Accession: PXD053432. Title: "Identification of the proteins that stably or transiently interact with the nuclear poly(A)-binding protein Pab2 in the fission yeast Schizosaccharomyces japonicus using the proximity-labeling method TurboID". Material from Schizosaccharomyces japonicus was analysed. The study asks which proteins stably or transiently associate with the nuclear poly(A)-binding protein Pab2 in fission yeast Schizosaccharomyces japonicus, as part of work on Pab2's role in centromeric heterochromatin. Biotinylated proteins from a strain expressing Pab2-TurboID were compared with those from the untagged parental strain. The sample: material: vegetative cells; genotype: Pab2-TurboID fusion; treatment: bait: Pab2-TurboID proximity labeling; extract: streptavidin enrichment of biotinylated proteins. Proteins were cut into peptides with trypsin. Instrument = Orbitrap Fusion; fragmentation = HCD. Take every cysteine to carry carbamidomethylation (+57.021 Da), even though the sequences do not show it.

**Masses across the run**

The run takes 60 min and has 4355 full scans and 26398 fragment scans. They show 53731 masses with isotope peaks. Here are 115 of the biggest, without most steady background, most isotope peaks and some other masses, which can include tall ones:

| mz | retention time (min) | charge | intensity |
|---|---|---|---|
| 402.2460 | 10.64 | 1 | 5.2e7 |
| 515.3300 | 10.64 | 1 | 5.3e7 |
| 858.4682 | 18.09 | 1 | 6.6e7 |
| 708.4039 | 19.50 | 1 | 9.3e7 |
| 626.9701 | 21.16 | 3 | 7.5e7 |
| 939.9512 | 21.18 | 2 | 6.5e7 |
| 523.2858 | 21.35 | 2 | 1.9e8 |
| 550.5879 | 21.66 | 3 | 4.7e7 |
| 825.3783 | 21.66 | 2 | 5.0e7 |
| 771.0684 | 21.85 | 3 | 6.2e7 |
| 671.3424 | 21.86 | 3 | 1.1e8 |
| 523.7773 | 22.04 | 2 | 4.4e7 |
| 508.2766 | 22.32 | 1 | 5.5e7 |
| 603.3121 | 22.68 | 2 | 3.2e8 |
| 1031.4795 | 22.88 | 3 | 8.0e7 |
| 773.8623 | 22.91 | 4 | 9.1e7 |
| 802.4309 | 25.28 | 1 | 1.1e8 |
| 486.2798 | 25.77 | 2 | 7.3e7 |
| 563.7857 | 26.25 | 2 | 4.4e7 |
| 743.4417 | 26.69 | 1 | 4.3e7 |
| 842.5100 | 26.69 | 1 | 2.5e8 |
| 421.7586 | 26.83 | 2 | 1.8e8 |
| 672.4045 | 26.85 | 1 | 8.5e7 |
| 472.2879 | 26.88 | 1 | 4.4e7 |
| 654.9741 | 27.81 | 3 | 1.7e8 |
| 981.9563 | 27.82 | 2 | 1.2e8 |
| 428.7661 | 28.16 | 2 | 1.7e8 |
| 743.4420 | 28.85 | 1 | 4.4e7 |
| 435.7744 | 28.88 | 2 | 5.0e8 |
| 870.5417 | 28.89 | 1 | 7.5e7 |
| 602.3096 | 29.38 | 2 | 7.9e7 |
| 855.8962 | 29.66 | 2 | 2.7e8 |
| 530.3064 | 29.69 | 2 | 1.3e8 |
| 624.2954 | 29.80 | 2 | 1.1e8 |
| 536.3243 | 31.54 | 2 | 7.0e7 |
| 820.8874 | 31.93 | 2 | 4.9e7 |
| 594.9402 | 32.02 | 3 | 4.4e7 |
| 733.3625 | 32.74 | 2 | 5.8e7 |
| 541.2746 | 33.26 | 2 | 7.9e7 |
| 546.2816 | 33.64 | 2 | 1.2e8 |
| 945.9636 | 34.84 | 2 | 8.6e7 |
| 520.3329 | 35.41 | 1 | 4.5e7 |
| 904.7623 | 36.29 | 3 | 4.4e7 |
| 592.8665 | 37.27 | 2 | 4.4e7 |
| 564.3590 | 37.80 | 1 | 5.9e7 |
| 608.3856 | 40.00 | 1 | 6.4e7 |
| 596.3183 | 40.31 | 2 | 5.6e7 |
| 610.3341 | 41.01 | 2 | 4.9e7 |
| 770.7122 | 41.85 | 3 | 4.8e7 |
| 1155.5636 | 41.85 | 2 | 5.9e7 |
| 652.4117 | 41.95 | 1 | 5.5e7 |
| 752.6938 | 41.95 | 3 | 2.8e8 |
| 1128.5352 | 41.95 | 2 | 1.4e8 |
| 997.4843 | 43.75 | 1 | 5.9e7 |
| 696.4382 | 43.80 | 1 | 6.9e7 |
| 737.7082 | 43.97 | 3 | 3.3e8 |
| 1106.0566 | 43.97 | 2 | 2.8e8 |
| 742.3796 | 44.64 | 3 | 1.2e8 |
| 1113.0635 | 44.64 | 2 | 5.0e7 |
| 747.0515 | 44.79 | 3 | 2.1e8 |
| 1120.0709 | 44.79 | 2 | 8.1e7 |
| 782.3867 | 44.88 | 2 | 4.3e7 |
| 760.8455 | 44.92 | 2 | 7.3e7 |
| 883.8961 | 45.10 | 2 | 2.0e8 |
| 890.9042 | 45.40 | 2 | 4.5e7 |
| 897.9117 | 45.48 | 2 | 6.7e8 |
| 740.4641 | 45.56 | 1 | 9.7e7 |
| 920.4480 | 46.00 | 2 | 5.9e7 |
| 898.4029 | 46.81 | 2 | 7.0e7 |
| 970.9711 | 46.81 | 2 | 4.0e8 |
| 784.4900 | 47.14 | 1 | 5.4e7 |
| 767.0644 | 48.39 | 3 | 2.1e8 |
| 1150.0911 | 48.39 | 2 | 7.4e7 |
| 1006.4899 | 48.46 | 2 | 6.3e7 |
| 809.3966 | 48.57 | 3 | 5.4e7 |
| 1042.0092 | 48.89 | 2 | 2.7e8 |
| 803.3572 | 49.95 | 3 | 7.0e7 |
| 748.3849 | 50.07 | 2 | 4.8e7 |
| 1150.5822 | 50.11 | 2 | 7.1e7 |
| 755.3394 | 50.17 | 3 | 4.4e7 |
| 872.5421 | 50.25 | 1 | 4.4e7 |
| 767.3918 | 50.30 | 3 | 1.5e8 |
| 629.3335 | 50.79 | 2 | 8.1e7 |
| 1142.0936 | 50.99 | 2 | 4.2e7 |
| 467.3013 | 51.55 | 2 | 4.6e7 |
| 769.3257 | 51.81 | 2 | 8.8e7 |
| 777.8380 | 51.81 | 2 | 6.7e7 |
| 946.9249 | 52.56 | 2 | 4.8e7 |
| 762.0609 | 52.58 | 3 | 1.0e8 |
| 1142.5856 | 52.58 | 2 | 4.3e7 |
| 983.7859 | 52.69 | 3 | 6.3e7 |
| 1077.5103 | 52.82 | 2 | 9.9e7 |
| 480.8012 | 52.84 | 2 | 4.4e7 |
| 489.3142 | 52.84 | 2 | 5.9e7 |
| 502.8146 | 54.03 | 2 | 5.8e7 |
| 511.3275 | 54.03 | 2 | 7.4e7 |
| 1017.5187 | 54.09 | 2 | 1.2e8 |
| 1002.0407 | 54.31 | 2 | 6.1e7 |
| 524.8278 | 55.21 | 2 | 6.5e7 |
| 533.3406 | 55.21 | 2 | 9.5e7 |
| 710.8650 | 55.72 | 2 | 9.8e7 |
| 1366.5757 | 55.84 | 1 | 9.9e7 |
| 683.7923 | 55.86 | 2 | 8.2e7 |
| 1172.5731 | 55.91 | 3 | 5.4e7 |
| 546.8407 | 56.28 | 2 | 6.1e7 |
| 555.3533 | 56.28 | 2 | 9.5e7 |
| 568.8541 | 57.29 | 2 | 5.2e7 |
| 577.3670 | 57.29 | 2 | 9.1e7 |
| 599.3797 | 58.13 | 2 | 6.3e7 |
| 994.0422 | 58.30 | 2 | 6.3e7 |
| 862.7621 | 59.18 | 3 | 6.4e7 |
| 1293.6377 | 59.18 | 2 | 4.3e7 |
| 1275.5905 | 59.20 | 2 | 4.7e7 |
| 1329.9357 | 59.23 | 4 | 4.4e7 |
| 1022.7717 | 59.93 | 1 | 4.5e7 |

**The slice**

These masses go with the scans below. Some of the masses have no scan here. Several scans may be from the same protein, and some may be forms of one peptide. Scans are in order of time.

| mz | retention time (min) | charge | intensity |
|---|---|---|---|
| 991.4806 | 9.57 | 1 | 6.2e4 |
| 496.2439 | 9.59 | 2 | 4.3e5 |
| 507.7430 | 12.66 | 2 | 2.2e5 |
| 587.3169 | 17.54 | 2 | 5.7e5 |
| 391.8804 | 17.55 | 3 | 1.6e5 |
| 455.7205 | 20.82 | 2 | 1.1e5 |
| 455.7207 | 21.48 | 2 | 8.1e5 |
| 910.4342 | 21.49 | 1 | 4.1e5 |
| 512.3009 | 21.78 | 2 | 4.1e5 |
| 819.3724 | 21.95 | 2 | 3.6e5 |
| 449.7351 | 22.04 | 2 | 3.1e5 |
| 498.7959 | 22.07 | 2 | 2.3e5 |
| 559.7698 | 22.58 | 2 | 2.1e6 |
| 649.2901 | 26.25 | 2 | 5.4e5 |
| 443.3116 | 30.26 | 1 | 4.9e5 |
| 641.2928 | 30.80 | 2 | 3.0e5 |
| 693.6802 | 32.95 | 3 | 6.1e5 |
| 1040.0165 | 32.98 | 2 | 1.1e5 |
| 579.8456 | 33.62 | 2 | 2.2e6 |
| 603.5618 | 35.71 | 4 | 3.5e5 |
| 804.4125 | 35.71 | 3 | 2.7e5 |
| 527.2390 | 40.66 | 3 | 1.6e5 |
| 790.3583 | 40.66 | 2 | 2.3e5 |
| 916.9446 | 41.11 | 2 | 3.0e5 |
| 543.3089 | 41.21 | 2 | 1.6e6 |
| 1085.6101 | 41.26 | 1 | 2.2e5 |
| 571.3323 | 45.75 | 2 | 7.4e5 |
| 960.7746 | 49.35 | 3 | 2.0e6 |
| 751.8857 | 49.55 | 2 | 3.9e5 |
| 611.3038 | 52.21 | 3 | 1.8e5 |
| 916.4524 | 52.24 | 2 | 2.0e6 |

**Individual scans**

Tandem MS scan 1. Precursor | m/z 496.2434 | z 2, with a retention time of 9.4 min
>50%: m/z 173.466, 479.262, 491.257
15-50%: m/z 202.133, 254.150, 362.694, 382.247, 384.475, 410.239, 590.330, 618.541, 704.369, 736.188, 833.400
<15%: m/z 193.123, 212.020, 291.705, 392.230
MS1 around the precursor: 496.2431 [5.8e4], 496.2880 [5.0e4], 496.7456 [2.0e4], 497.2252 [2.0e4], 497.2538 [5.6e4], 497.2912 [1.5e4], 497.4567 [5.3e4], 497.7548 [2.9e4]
Proposed peptide: GTENVSQTR - 0.95
Assigned peaks: 491.257 (y4), 590.330 (y5), 704.369 (y6), 833.400 (y7)

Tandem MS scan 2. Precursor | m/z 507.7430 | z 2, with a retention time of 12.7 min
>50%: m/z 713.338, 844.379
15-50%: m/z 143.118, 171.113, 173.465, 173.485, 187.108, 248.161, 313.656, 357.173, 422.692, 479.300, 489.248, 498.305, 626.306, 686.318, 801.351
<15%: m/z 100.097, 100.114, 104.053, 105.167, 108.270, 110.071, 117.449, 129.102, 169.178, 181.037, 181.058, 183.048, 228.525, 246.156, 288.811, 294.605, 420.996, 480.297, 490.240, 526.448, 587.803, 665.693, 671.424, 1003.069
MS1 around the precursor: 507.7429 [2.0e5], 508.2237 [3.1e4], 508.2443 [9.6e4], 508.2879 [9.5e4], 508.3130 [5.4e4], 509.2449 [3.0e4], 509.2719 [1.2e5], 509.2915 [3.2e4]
Proposed peptide: GIMSHNEAR - 0.99
Assigned peaks: 104.053 (Imm-M), 110.071 (Imm-H), 143.118 (a2), 171.113 (b2), 246.156 (y2), 313.656 (y5++), 357.173 (y6++), 422.692 (y7++), 489.248 (y4), 626.306 (y5), 713.338 (y6), 844.379 (y7)

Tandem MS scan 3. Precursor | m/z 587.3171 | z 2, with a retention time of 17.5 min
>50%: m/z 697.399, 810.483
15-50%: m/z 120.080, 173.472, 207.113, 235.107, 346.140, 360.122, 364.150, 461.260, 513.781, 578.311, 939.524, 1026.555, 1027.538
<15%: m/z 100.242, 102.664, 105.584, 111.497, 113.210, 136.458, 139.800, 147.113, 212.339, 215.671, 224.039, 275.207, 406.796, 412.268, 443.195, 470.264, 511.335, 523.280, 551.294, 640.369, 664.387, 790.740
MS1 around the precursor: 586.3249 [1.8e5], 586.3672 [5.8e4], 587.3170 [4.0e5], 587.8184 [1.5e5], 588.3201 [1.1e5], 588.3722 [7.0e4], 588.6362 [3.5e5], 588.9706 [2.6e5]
Proposed peptide: FSELGEVHKK - 0.99
Assigned peaks: 120.080 (Imm-F), 147.113 (y1), 207.113 (a2), 235.107 (b2), 275.207 (y2), 346.140 (b3-H2O), 364.150 (b3), 412.268 (y3), 461.260 (y8-H2O++), 470.264 (y8++), 511.335 (y4), 513.781 (y9++), 578.311 (p-H2O++), 640.369 (y5), 697.399 (y6), 810.483 (y7), 939.524 (y8), 1026.555 (y9)

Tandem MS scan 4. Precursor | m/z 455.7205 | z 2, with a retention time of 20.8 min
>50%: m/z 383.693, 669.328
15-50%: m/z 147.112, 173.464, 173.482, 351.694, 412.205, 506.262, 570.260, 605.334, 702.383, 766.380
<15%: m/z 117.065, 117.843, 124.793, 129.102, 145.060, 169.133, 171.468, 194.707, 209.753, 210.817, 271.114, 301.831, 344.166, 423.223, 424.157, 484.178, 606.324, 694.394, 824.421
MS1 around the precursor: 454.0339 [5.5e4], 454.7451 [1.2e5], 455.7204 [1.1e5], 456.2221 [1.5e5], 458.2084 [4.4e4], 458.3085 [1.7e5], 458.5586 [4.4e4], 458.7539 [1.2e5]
Proposed peptide: SGPVM[+15.9949]FEK - 0.99
Assigned peaks: 117.065 (a2), 129.102 (y1-H2O), 145.060 (b2), 147.112 (y1), 344.166 (int. PVM[+15.9949]), 351.694 (y6-CH4SO++), 383.693 (y6++), 412.205 (y7++), 423.223 (y3), 506.262 (y4-CH4SO), 570.260 (y4), 669.328 (y5), 702.383 (y6-CH4SO), 766.380 (y6)

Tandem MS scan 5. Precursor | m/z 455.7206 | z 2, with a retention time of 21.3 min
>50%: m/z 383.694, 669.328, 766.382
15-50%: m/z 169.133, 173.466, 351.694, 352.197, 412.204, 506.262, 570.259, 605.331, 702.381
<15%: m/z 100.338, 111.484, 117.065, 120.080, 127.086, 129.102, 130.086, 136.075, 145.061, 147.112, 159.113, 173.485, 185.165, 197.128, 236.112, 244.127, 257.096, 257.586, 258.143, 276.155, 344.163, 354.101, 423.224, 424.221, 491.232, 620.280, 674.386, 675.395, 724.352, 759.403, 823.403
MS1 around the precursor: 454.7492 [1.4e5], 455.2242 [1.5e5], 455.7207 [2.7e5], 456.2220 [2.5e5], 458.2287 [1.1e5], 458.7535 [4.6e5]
The same precursor as scan 4. Recurring here: that scan's b2, y1, y3, y4, y5, y6, y6++ and y7++.
Proposed peptide: SGPVM[+15.9949]FEK - 0.99
Assigned peaks: 117.065 (a2), 120.080 (Imm-F), 129.102 (y1-H2O), 130.086 (y1-NH3), 145.061 (b2), 147.112 (y1), 169.133 (int. PV-CO), 197.128 (int. PV), 258.143 (y2-H2O), 276.155 (y2), 344.163 (int. PVM[+15.9949]), 351.694 (y6-CH4SO++), 383.694 (y6++), 412.204 (y7++), 423.224 (y3), 424.221 (b5-CH4SO), 491.232 (int. PVM[+15.9949]F), 506.262 (y4-CH4SO), 570.259 (y4), 605.331 (y5-CH4SO), 669.328 (y5), 702.381 (y6-CH4SO), 759.403 (y7-CH4SO), 766.382 (y6), 823.403 (y7)

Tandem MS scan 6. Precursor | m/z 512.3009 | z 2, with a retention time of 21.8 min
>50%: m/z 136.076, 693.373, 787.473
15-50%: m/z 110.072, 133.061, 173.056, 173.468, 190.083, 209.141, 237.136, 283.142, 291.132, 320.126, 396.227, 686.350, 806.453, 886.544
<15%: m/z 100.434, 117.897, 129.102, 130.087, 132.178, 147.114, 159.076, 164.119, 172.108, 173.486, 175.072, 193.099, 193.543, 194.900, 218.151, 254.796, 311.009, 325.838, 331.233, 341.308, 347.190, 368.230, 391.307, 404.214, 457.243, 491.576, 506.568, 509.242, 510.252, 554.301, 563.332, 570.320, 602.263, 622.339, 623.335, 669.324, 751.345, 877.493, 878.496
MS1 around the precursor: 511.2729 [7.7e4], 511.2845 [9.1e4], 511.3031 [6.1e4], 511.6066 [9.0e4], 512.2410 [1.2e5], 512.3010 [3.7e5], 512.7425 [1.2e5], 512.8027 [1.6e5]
Proposed peptide: HVSNALALAK - 0.99
Assigned peaks: 110.072 (Imm-H), 129.102 (y1-H2O), 130.087 (y1-NH3), 147.114 (y1), 209.141 (a2), 218.151 (y2), 237.136 (b2), 331.233 (y3), 347.190 (b7++), 509.242 (b5), 622.339 (b6), 693.373 (b7), 787.473 (y8), 806.453 (b8), 877.493 (b9), 886.544 (y9)

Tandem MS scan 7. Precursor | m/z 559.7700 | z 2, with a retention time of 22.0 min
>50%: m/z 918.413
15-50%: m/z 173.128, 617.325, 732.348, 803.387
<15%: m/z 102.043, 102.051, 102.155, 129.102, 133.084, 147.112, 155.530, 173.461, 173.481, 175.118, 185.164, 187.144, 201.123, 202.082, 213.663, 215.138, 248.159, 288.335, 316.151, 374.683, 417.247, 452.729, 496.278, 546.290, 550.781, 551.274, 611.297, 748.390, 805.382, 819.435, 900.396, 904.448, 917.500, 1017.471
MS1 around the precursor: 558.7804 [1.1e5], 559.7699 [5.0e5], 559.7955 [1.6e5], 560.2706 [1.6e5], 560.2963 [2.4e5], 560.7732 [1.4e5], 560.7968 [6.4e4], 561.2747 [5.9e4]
Proposed peptide: TVDADAELER - 0.99
Assigned peaks: 173.128 (a2), 175.118 (y1), 201.123 (b2), 316.151 (b3), 417.247 (y3), 546.290 (y4), 617.325 (y5), 732.348 (y6), 803.387 (y7), 900.396 (y8-H2O), 918.413 (y8), 1017.471 (y9)

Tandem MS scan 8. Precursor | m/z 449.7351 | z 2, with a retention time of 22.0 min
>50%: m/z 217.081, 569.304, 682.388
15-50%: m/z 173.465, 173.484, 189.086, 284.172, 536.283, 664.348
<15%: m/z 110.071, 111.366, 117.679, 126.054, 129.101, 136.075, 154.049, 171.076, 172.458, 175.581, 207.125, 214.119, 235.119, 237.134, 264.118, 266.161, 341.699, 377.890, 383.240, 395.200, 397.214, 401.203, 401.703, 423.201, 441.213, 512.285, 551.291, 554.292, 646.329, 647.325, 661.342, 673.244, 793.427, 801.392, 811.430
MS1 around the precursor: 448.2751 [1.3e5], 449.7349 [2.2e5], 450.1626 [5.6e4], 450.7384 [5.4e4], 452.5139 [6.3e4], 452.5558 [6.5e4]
Proposed peptide: SELGEVHK - 0.99
Assigned peaks: 110.071 (Imm-H), 129.101 (y1-H2O), 189.086 (a2), 217.081 (b2), 237.134 (int. VH), 266.161 (y2-H2O), 284.172 (y2), 341.699 (y6++), 383.240 (y3), 397.214 (y7-H2O++), 423.201 (int. GEVH), 512.285 (y4), 551.291 (y5-H2O), 569.304 (y5), 682.388 (y6), 793.427 (y7-H2O), 811.430 (y7)

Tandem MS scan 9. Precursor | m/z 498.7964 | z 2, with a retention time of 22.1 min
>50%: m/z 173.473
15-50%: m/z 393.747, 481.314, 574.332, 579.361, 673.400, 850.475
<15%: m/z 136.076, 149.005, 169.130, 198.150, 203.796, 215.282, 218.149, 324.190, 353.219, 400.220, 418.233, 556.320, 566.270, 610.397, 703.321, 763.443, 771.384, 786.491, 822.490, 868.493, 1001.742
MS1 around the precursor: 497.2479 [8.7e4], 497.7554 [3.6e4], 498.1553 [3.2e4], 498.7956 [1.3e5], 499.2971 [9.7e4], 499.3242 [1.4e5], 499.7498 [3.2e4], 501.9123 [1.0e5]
Proposed peptide: [-17.0265]-QVIVRPSSK - 0.99
Assigned peaks: 324.190 (b3), 393.747 (y7++), 400.220 (y4-H2O), 418.233 (y4), 556.320 (y5-H2O), 574.332 (y5), 579.361 (b5), 673.400 (y6), 763.443 (b7), 786.491 (y7), 822.490 (a8), 850.475 (b8)

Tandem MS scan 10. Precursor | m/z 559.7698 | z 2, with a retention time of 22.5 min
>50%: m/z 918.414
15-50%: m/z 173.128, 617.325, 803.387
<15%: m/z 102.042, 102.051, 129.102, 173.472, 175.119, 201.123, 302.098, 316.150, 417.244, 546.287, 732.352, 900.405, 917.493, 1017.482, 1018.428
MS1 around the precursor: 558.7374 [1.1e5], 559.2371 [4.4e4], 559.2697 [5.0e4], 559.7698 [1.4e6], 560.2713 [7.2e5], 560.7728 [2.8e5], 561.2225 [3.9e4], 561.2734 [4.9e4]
The same precursor as scan 7. The peaks in common include scan 7's y1, y3, y4, y5, y6, y7, y8 and y9.
Proposed peptide: TVDADAELER - 0.99
Assigned peaks: 173.128 (a2), 175.119 (y1), 201.123 (b2), 302.098 (int. DAD), 316.150 (b3), 417.244 (y3), 546.287 (y4), 617.325 (y5), 732.352 (y6), 803.387 (y7), 900.405 (y8-H2O), 918.414 (y8), 1017.482 (y9)

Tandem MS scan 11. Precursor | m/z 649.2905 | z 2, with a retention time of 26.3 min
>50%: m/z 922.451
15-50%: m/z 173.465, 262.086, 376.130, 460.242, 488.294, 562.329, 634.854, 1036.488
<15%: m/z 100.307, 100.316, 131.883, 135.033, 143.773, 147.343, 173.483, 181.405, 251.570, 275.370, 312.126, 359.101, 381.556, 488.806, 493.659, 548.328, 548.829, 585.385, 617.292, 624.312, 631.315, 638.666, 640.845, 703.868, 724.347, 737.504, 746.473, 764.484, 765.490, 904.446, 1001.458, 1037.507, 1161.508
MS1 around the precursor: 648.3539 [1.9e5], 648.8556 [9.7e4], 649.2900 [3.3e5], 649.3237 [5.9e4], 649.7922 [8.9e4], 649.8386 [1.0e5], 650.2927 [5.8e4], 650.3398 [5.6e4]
Proposed peptide: M[+15.9949]NNPTSDVFEK - 0.90
Assigned peaks: 262.086 (b2), 359.101 (b3-NH3), 376.130 (b3), 617.292 (p-CH4SO++), 724.347 (y6), 904.446 (y8-H2O), 922.451 (y8), 1036.488 (y9)

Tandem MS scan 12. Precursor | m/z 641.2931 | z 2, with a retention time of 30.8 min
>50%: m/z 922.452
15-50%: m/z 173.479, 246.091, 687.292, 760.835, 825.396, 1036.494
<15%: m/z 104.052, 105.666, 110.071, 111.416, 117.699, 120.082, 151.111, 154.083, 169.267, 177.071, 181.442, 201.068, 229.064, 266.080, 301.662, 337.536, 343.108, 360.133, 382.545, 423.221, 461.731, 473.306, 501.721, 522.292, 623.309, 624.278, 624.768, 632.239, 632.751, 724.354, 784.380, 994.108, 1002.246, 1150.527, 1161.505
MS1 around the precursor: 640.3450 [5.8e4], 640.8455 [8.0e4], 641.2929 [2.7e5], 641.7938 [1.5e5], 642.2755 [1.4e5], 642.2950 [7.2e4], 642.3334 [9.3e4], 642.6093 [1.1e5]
Compared with scan 11, the neutral mass is about 15.99 Da lighter. The peaks in common include scan 11's y6, y8 and y9. Shifted by that mass: that scan's b2 to 246.091, b3 to 360.133.
Proposed peptide: MNNPTSDVFEK - 0.99
Assigned peaks: 104.052 (Imm-M), 120.082 (Imm-F), 229.064 (b2-NH3), 246.091 (b2), 343.108 (b3-NH3), 360.133 (b3), 423.221 (y3), 461.731 (y8++), 522.292 (y4), 724.354 (y6), 825.396 (y7), 922.452 (y8), 1036.494 (y9), 1150.527 (y10)

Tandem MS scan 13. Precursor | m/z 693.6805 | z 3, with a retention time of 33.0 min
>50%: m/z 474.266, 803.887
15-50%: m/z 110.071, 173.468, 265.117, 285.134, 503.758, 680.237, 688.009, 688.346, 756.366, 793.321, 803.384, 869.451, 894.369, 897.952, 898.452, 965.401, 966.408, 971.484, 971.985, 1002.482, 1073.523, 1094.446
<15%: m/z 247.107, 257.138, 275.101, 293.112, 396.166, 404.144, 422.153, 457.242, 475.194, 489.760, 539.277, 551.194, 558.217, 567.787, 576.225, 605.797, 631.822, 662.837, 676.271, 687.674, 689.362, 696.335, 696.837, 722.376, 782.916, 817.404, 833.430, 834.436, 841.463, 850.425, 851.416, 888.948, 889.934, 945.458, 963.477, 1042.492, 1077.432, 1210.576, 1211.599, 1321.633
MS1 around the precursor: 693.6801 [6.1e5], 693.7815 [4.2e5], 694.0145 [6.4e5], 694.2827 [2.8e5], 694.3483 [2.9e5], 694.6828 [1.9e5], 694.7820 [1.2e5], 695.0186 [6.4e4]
Proposed peptide: HFETLQLHAGQEVDPTTR - 0.99
Assigned peaks: 110.071 (Imm-H), 257.138 (a2), 285.134 (b2), 396.166 (b3-H2O), 457.242 (y4-NH3), 474.266 (y4), 503.758 (b8++), 539.277 (b9++), 567.787 (b10++), 605.797 (y11++), 631.822 (b11++), 687.674 (p-H2O+++), 688.009 (p-NH3+++), 688.346 (p-NH3+++ isotope), 696.335 (b12++), 696.837 (b12++ isotope), 756.366 (b6), 803.384 (b14++), 803.887 (b14++ isotope), 817.404 (y7), 833.430 (y15++), 869.451 (b7), 888.948 (y16-H2O++), 897.952 (y16++), 898.452 (y16++ isotope), 945.458 (y8), 971.484 (y17++), 971.985 (y17++ isotope), 1002.482 (y9), 1073.523 (y10), 1210.576 (y11)

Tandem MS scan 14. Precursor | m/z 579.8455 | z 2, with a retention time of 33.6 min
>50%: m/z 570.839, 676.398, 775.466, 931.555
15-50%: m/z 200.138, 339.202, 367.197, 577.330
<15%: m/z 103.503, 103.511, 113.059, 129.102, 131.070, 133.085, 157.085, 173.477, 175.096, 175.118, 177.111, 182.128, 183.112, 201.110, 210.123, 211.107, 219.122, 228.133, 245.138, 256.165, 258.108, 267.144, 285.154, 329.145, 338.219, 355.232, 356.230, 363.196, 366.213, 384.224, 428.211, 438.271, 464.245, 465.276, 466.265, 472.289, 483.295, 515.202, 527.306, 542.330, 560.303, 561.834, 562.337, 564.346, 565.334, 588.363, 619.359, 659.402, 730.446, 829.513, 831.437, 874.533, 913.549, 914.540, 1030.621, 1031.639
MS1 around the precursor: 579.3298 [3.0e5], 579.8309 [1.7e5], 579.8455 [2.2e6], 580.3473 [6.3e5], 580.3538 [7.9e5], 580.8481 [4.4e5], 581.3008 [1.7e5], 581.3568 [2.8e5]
Proposed peptide: QVGVVVLTTSR - 0.99
Assigned peaks: 175.118 (y1), 200.138 (a2), 210.123 (b2-H2O), 211.107 (b2-NH3), 228.133 (b2), 256.165 (int. VGV), 267.144 (b3-H2O), 285.154 (b3), 355.232 (int. VGVV), 356.230 (a4), 363.196 (y3), 366.213 (b4-H2O), 367.197 (b4-NH3), 384.224 (b4), 464.245 (y4), 465.276 (b5-H2O), 466.265 (b5-NH3), 483.295 (b5), 560.303 (y5-NH3), 564.346 (b6-H2O), 565.334 (b6-NH3), 570.839 (p-H2O++), 577.330 (y5), 676.398 (y6), 775.466 (y7), 874.533 (y8), 913.549 (y9-H2O), 931.555 (y9), 1030.621 (y10)

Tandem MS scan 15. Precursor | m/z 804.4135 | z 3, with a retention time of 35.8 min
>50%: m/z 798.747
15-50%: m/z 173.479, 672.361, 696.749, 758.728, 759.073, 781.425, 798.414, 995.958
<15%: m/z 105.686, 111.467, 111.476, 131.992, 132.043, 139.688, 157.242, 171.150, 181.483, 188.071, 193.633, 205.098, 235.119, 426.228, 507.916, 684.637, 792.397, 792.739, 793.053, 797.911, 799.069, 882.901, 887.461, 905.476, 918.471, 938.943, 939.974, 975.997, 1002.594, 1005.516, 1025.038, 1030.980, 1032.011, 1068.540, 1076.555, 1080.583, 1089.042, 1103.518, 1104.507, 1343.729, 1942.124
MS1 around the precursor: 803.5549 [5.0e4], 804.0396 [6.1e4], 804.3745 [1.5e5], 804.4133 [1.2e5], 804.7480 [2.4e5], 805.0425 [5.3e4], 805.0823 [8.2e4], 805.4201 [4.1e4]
Proposed peptide: HPQVAWVSYPGLASHPSHEIAK - 0.90
Assigned peaks: 235.119 (b2), 672.361 (y13++), 758.728 (y21+++), 781.425 (y7), 798.414 (p-H2O+++), 798.747 (p-NH3+++), 887.461 (b8-H2O), 905.476 (b8), 918.471 (y8), 939.974 (y17++), 1005.516 (y9), 1025.038 (y19++), 1032.011 (b19-H2O++), 1068.540 (b9), 1076.555 (y10), 1089.042 (y20++), 1343.729 (y13)

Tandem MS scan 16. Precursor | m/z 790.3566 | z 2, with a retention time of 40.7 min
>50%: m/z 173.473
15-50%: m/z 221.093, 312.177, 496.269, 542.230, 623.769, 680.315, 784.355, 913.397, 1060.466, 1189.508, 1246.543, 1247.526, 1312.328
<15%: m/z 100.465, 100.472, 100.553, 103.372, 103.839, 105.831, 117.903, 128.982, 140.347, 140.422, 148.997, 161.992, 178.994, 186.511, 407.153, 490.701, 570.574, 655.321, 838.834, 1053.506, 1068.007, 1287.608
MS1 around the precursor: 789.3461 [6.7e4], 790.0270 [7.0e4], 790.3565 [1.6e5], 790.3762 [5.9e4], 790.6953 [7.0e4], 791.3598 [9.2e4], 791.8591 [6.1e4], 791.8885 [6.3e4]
Proposed peptide: GYIGEFEEIDDHR - 0.99
Assigned peaks: 221.093 (b2), 312.177 (y2), 542.230 (y4), 623.769 (y10++), 655.321 (y5), 680.315 (y11++), 784.355 (y6), 913.397 (y7), 1060.466 (y8), 1189.508 (y9), 1246.543 (y10)

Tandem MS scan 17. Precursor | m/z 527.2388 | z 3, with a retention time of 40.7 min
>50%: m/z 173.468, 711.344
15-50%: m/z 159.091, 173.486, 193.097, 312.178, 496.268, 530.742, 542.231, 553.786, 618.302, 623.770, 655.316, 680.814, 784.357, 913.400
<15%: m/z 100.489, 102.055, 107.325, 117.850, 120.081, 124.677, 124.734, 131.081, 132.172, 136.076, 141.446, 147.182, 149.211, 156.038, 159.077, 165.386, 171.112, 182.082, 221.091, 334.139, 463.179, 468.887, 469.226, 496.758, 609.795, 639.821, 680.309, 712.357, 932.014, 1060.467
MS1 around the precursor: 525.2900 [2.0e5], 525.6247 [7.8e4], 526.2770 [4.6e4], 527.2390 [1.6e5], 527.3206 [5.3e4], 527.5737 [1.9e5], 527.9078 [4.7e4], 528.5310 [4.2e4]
The same neutral mass as scan 16, at another charge and at about the same time. Shared peaks include scan 16's y2, y4, y5, y6, y7, y8, y10++ and y11++.
Proposed peptide: GYIGEFEEIDDHR - 0.99
Assigned peaks: 102.055 (Imm-E), 120.081 (Imm-F), 136.076 (Imm-Y), 193.097 (a2), 221.091 (b2), 312.178 (y2), 334.139 (int. GEF), 463.179 (int. GEFE), 530.742 (y8++), 542.231 (y4), 623.770 (y10++), 655.316 (y5), 680.309 (y11++), 680.814 (y11++ isotope), 784.357 (y6), 913.400 (y7), 1060.467 (y8)

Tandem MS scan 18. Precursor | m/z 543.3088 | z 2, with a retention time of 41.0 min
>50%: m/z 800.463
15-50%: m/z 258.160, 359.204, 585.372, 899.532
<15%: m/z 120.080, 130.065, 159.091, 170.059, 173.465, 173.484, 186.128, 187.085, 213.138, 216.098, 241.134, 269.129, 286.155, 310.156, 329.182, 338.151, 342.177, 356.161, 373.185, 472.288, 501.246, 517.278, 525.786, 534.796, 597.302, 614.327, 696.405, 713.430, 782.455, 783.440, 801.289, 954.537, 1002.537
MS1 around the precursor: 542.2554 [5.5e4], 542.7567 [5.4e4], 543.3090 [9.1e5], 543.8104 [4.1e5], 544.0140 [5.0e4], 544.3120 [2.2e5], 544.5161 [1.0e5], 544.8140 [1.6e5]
Proposed peptide: WVSQLLPSR - 0.99
Assigned peaks: 159.091 (Imm-W), 216.098 (int. SQ), 258.160 (a2), 286.155 (b2), 329.182 (int. SQL), 342.177 (y3-NH3), 359.204 (y3), 373.185 (b3), 472.288 (y4), 501.246 (b4), 534.796 (p-NH3++), 585.372 (y5), 597.302 (b5-NH3), 614.327 (b5), 696.405 (y6-NH3), 713.430 (y6), 782.455 (y7-H2O), 783.440 (y7-NH3), 800.463 (y7), 899.532 (y8)

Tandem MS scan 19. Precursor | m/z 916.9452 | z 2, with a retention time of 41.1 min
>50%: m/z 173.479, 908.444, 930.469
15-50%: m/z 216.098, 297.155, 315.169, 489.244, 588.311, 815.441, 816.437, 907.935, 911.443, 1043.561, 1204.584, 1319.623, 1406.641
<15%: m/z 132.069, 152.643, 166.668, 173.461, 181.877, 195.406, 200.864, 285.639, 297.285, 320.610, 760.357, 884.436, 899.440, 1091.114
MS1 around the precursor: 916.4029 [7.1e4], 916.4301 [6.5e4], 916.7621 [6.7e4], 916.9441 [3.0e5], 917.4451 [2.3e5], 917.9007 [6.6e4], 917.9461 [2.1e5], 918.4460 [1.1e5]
Proposed peptide: QSVLSDCLN[+0.9840]NIVNAER - 0.85; alternatively QSVLSDCLNN[+0.9840]IVNAER - 0.05
Assigned peaks (best match): 216.098 (b2), 297.155 (b3-H2O), 315.169 (b3), 489.244 (y4), 588.311 (y5), 815.441 (y7), 907.935 (p-H2O++), 908.444 (p-NH3++), 930.469 (y8), 1043.561 (y9)

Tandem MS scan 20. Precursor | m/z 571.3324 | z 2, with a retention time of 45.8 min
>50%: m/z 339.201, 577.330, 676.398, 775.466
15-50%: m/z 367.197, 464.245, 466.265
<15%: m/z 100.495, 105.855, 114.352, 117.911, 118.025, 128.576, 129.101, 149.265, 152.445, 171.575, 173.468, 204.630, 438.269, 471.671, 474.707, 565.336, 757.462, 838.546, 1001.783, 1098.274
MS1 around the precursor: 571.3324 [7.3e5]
Compared with scan 14, the neutral mass is about 17.03 Da lighter. The peaks in common include scan 14's y4, y5, y6 and y7. Moved by the same mass: scan 14's b4 to 367.197, b5 to 466.265.
Proposed peptide: [-17.0265]-QVGVVVLTTSR - 0.90
Assigned peaks: 339.201 (a4), 367.197 (b4), 438.269 (a5), 464.245 (y4), 466.265 (b5), 565.336 (b6), 577.330 (y5), 676.398 (y6), 757.462 (y7-H2O), 775.466 (y7)

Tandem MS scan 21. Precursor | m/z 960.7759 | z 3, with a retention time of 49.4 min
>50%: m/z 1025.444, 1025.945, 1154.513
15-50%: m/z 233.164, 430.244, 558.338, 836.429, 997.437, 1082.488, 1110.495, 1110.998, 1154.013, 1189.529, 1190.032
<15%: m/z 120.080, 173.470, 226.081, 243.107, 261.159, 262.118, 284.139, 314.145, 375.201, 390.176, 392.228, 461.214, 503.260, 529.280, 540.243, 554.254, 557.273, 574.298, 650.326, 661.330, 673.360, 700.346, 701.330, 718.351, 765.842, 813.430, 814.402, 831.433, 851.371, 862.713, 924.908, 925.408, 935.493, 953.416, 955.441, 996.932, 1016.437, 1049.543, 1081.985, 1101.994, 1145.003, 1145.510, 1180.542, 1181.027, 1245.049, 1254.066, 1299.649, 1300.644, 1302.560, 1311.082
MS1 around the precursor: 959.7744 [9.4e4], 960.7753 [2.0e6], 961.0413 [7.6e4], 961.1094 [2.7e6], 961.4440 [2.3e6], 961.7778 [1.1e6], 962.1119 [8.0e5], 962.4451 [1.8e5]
Proposed peptide: LFNQASGIGSGFGDDDSYNVYDKPWK - 0.99
Assigned peaks: 120.080 (Imm-F), 233.164 (a2), 243.107 (int. NQ), 261.159 (b2), 262.118 (int. FN), 284.139 (int. PW), 314.145 (int. NQA), 375.201 (b3), 390.176 (int. FNQ), 430.244 (y3), 461.214 (int. FNQA), 503.260 (b4), 540.243 (int. YNVY), 557.273 (b5-NH3), 558.338 (y4), 574.298 (b5), 650.326 (y10++), 661.330 (b6), 673.360 (y5), 700.346 (b7-H2O), 701.330 (b7-NH3), 718.351 (b7), 813.430 (b8-H2O), 814.402 (b8-NH3), 831.433 (b8), 836.429 (y6), 851.371 (y14++), 924.908 (y15++), 925.408 (y15++ isotope), 935.493 (y7), 953.416 (y16++), 996.932 (y17++), 997.437 (y17++ isotope), 1016.437 (y18-H2O++), 1025.444 (y18++), 1025.945 (y18++ isotope), 1049.543 (y8), 1081.985 (y19++), 1082.488 (y19++ isotope), 1110.495 (y20++), 1110.998 (y20++ isotope), 1145.003 (y21-H2O++), 1145.510 (y21-H2O++ isotope), 1154.013 (y21++), 1154.513 (y21++ isotope), 1181.027 (y22-NH3++), 1189.529 (y22++), 1190.032 (y22++ isotope), 1245.049 (y23-NH3++)

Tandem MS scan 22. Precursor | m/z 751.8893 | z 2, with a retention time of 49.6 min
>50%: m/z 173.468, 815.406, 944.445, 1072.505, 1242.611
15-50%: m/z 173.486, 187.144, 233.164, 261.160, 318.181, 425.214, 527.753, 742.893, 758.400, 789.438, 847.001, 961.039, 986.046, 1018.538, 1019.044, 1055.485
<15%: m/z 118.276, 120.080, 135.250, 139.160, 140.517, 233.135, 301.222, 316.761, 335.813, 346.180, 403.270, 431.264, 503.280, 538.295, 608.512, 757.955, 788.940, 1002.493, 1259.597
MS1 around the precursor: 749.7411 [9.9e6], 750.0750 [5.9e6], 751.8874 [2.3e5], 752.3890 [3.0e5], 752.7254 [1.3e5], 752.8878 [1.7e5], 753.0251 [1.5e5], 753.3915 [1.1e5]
Proposed peptide: LFGLQEGGYIYSR - 0.99
Assigned peaks: 120.080 (Imm-F), 233.164 (a2), 261.160 (b2), 318.181 (b3), 403.270 (a4), 425.214 (y3), 431.264 (b4), 527.753 (y9-H2O++), 538.295 (y4), 815.406 (y7), 944.445 (y8), 1055.485 (y9-NH3), 1072.505 (y9), 1242.611 (y11)

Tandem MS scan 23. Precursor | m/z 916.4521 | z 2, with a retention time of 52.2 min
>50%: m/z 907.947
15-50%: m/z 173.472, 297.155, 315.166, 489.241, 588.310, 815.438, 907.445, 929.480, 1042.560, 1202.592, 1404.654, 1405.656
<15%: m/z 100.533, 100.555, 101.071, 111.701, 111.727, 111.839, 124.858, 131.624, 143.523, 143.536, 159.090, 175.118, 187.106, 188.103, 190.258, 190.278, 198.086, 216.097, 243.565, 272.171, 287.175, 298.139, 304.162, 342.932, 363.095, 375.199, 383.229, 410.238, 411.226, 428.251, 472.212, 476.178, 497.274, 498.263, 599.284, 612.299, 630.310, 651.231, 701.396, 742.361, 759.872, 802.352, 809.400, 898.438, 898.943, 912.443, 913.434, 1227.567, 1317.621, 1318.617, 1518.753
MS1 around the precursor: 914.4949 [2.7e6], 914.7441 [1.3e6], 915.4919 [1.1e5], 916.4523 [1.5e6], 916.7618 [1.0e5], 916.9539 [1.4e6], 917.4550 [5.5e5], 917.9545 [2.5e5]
Compared with scan 19, the neutral mass is about 0.99 Da lighter. The peaks in common include that scan's b2, b3, y4, y5 and y7. Shifted by that mass: that scan's y8 to 929.480, y9 to 1042.560.
Proposed peptide: QSVLSDCLNNIVNAER - 0.99
Assigned peaks: 101.071 (a1), 175.118 (y1), 187.106 (int. SV), 188.103 (a2), 198.086 (b2-H2O), 216.097 (b2), 287.175 (a3), 297.155 (b3-H2O), 298.139 (b3-NH3), 304.162 (y2), 315.166 (b3), 363.095 (int. SDC), 375.199 (y3), 410.238 (b4-H2O), 411.226 (b4-NH3), 428.251 (b4), 472.212 (y4-NH3), 476.178 (int. LSDC), 489.241 (y4), 497.274 (b5-H2O), 588.310 (y5), 612.299 (b6-H2O), 630.310 (b6), 701.396 (y6), 815.438 (y7), 907.445 (p-H2O++), 907.947 (p-NH3++), 929.480 (y8), 1042.560 (y9), 1202.592 (y10), 1227.567 (b11-NH3), 1317.621 (y11), 1318.617 (y11 isotope), 1404.654 (y12), 1405.656 (y12 isotope)

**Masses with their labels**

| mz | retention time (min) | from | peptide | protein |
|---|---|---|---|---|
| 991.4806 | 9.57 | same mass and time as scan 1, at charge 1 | GTENVSQTR | prp45 |
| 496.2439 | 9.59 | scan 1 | GTENVSQTR | prp45 |
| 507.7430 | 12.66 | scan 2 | GIMSHNEAR | rps22b |
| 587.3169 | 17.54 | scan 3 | FSELGEVHKK | prp45 |
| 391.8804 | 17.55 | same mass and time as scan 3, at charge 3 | FSELGEVHKK | prp45 |
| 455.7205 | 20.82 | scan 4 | SGPVM[+15.9949]FEK | prp45 |
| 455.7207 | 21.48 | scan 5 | SGPVM[+15.9949]FEK | prp45 |
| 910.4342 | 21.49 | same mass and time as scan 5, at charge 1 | SGPVM[+15.9949]FEK | prp45 |
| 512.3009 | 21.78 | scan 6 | HVSNALALAK | met17 |
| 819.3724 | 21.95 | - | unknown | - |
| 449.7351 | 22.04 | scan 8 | SELGEVHK | prp45 |
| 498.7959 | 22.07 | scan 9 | [-17.0265]-QVIVRPSSK | rps22b |
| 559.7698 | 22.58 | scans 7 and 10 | TVDADAELER | prp45 |
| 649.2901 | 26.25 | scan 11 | M[+15.9949]NNPTSDVFEK | met17 |
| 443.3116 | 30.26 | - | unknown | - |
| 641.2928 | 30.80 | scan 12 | MNNPTSDVFEK | met17 |
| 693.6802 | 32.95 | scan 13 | HFETLQLHAGQEVDPTTR | met17 |
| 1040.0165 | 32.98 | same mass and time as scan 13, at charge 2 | HFETLQLHAGQEVDPTTR | met17 |
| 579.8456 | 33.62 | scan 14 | QVGVVVLTTSR | rps22b |
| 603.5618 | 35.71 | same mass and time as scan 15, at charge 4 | HPQVAWVSYPGLASHPSHEIAK | met17 |
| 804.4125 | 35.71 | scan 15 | HPQVAWVSYPGLASHPSHEIAK | met17 |
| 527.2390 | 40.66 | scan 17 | GYIGEFEEIDDHR | rps22b |
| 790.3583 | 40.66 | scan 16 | GYIGEFEEIDDHR | rps22b |
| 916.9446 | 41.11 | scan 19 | QSVLSDCLN[+0.9840]NIVNAER (site uncertain) | rps22b |
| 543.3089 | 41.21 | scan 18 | WVSQLLPSR | rps22b |
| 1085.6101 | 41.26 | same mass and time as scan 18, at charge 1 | WVSQLLPSR | rps22b |
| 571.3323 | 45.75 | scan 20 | [-17.0265]-QVGVVVLTTSR | rps22b |
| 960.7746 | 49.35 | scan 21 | LFNQASGIGSGFGDDDSYNVYDKPWK | prp45 |
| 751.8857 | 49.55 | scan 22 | LFGLQEGGYIYSR | met17 |
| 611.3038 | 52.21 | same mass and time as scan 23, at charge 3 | QSVLSDCLNNIVNAER | rps22b |
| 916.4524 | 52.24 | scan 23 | QSVLSDCLNNIVNAER | rps22b |

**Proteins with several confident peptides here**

- Scans 1, 3, 4, 5, 7, 8, 10 and 21: 6 peptides of Pre-mRNA-processing protein 45 (prp45, B6K4X3). These scans cover residues 446-471, 488-497, 504-513 and 516-532 of its 547 residues.
- Scans 2, 9, 14, 16, 17, 18, 19, 20 and 23: 6 peptides of 40S ribosomal protein S15a (rps22b, B6JY53). These scans cover residues 4-19, 24-32, 45-57 and 89-117 of its 130 residues.
- Scans 6, 11, 12, 13, 15 and 22: 5 peptides of O-acetylhomoserine aminocarboxypropyltransferase (met17, B6K2Z3). These scans cover residues 6-23, 46-69, 299-308 and 313-334 of its 428 residues.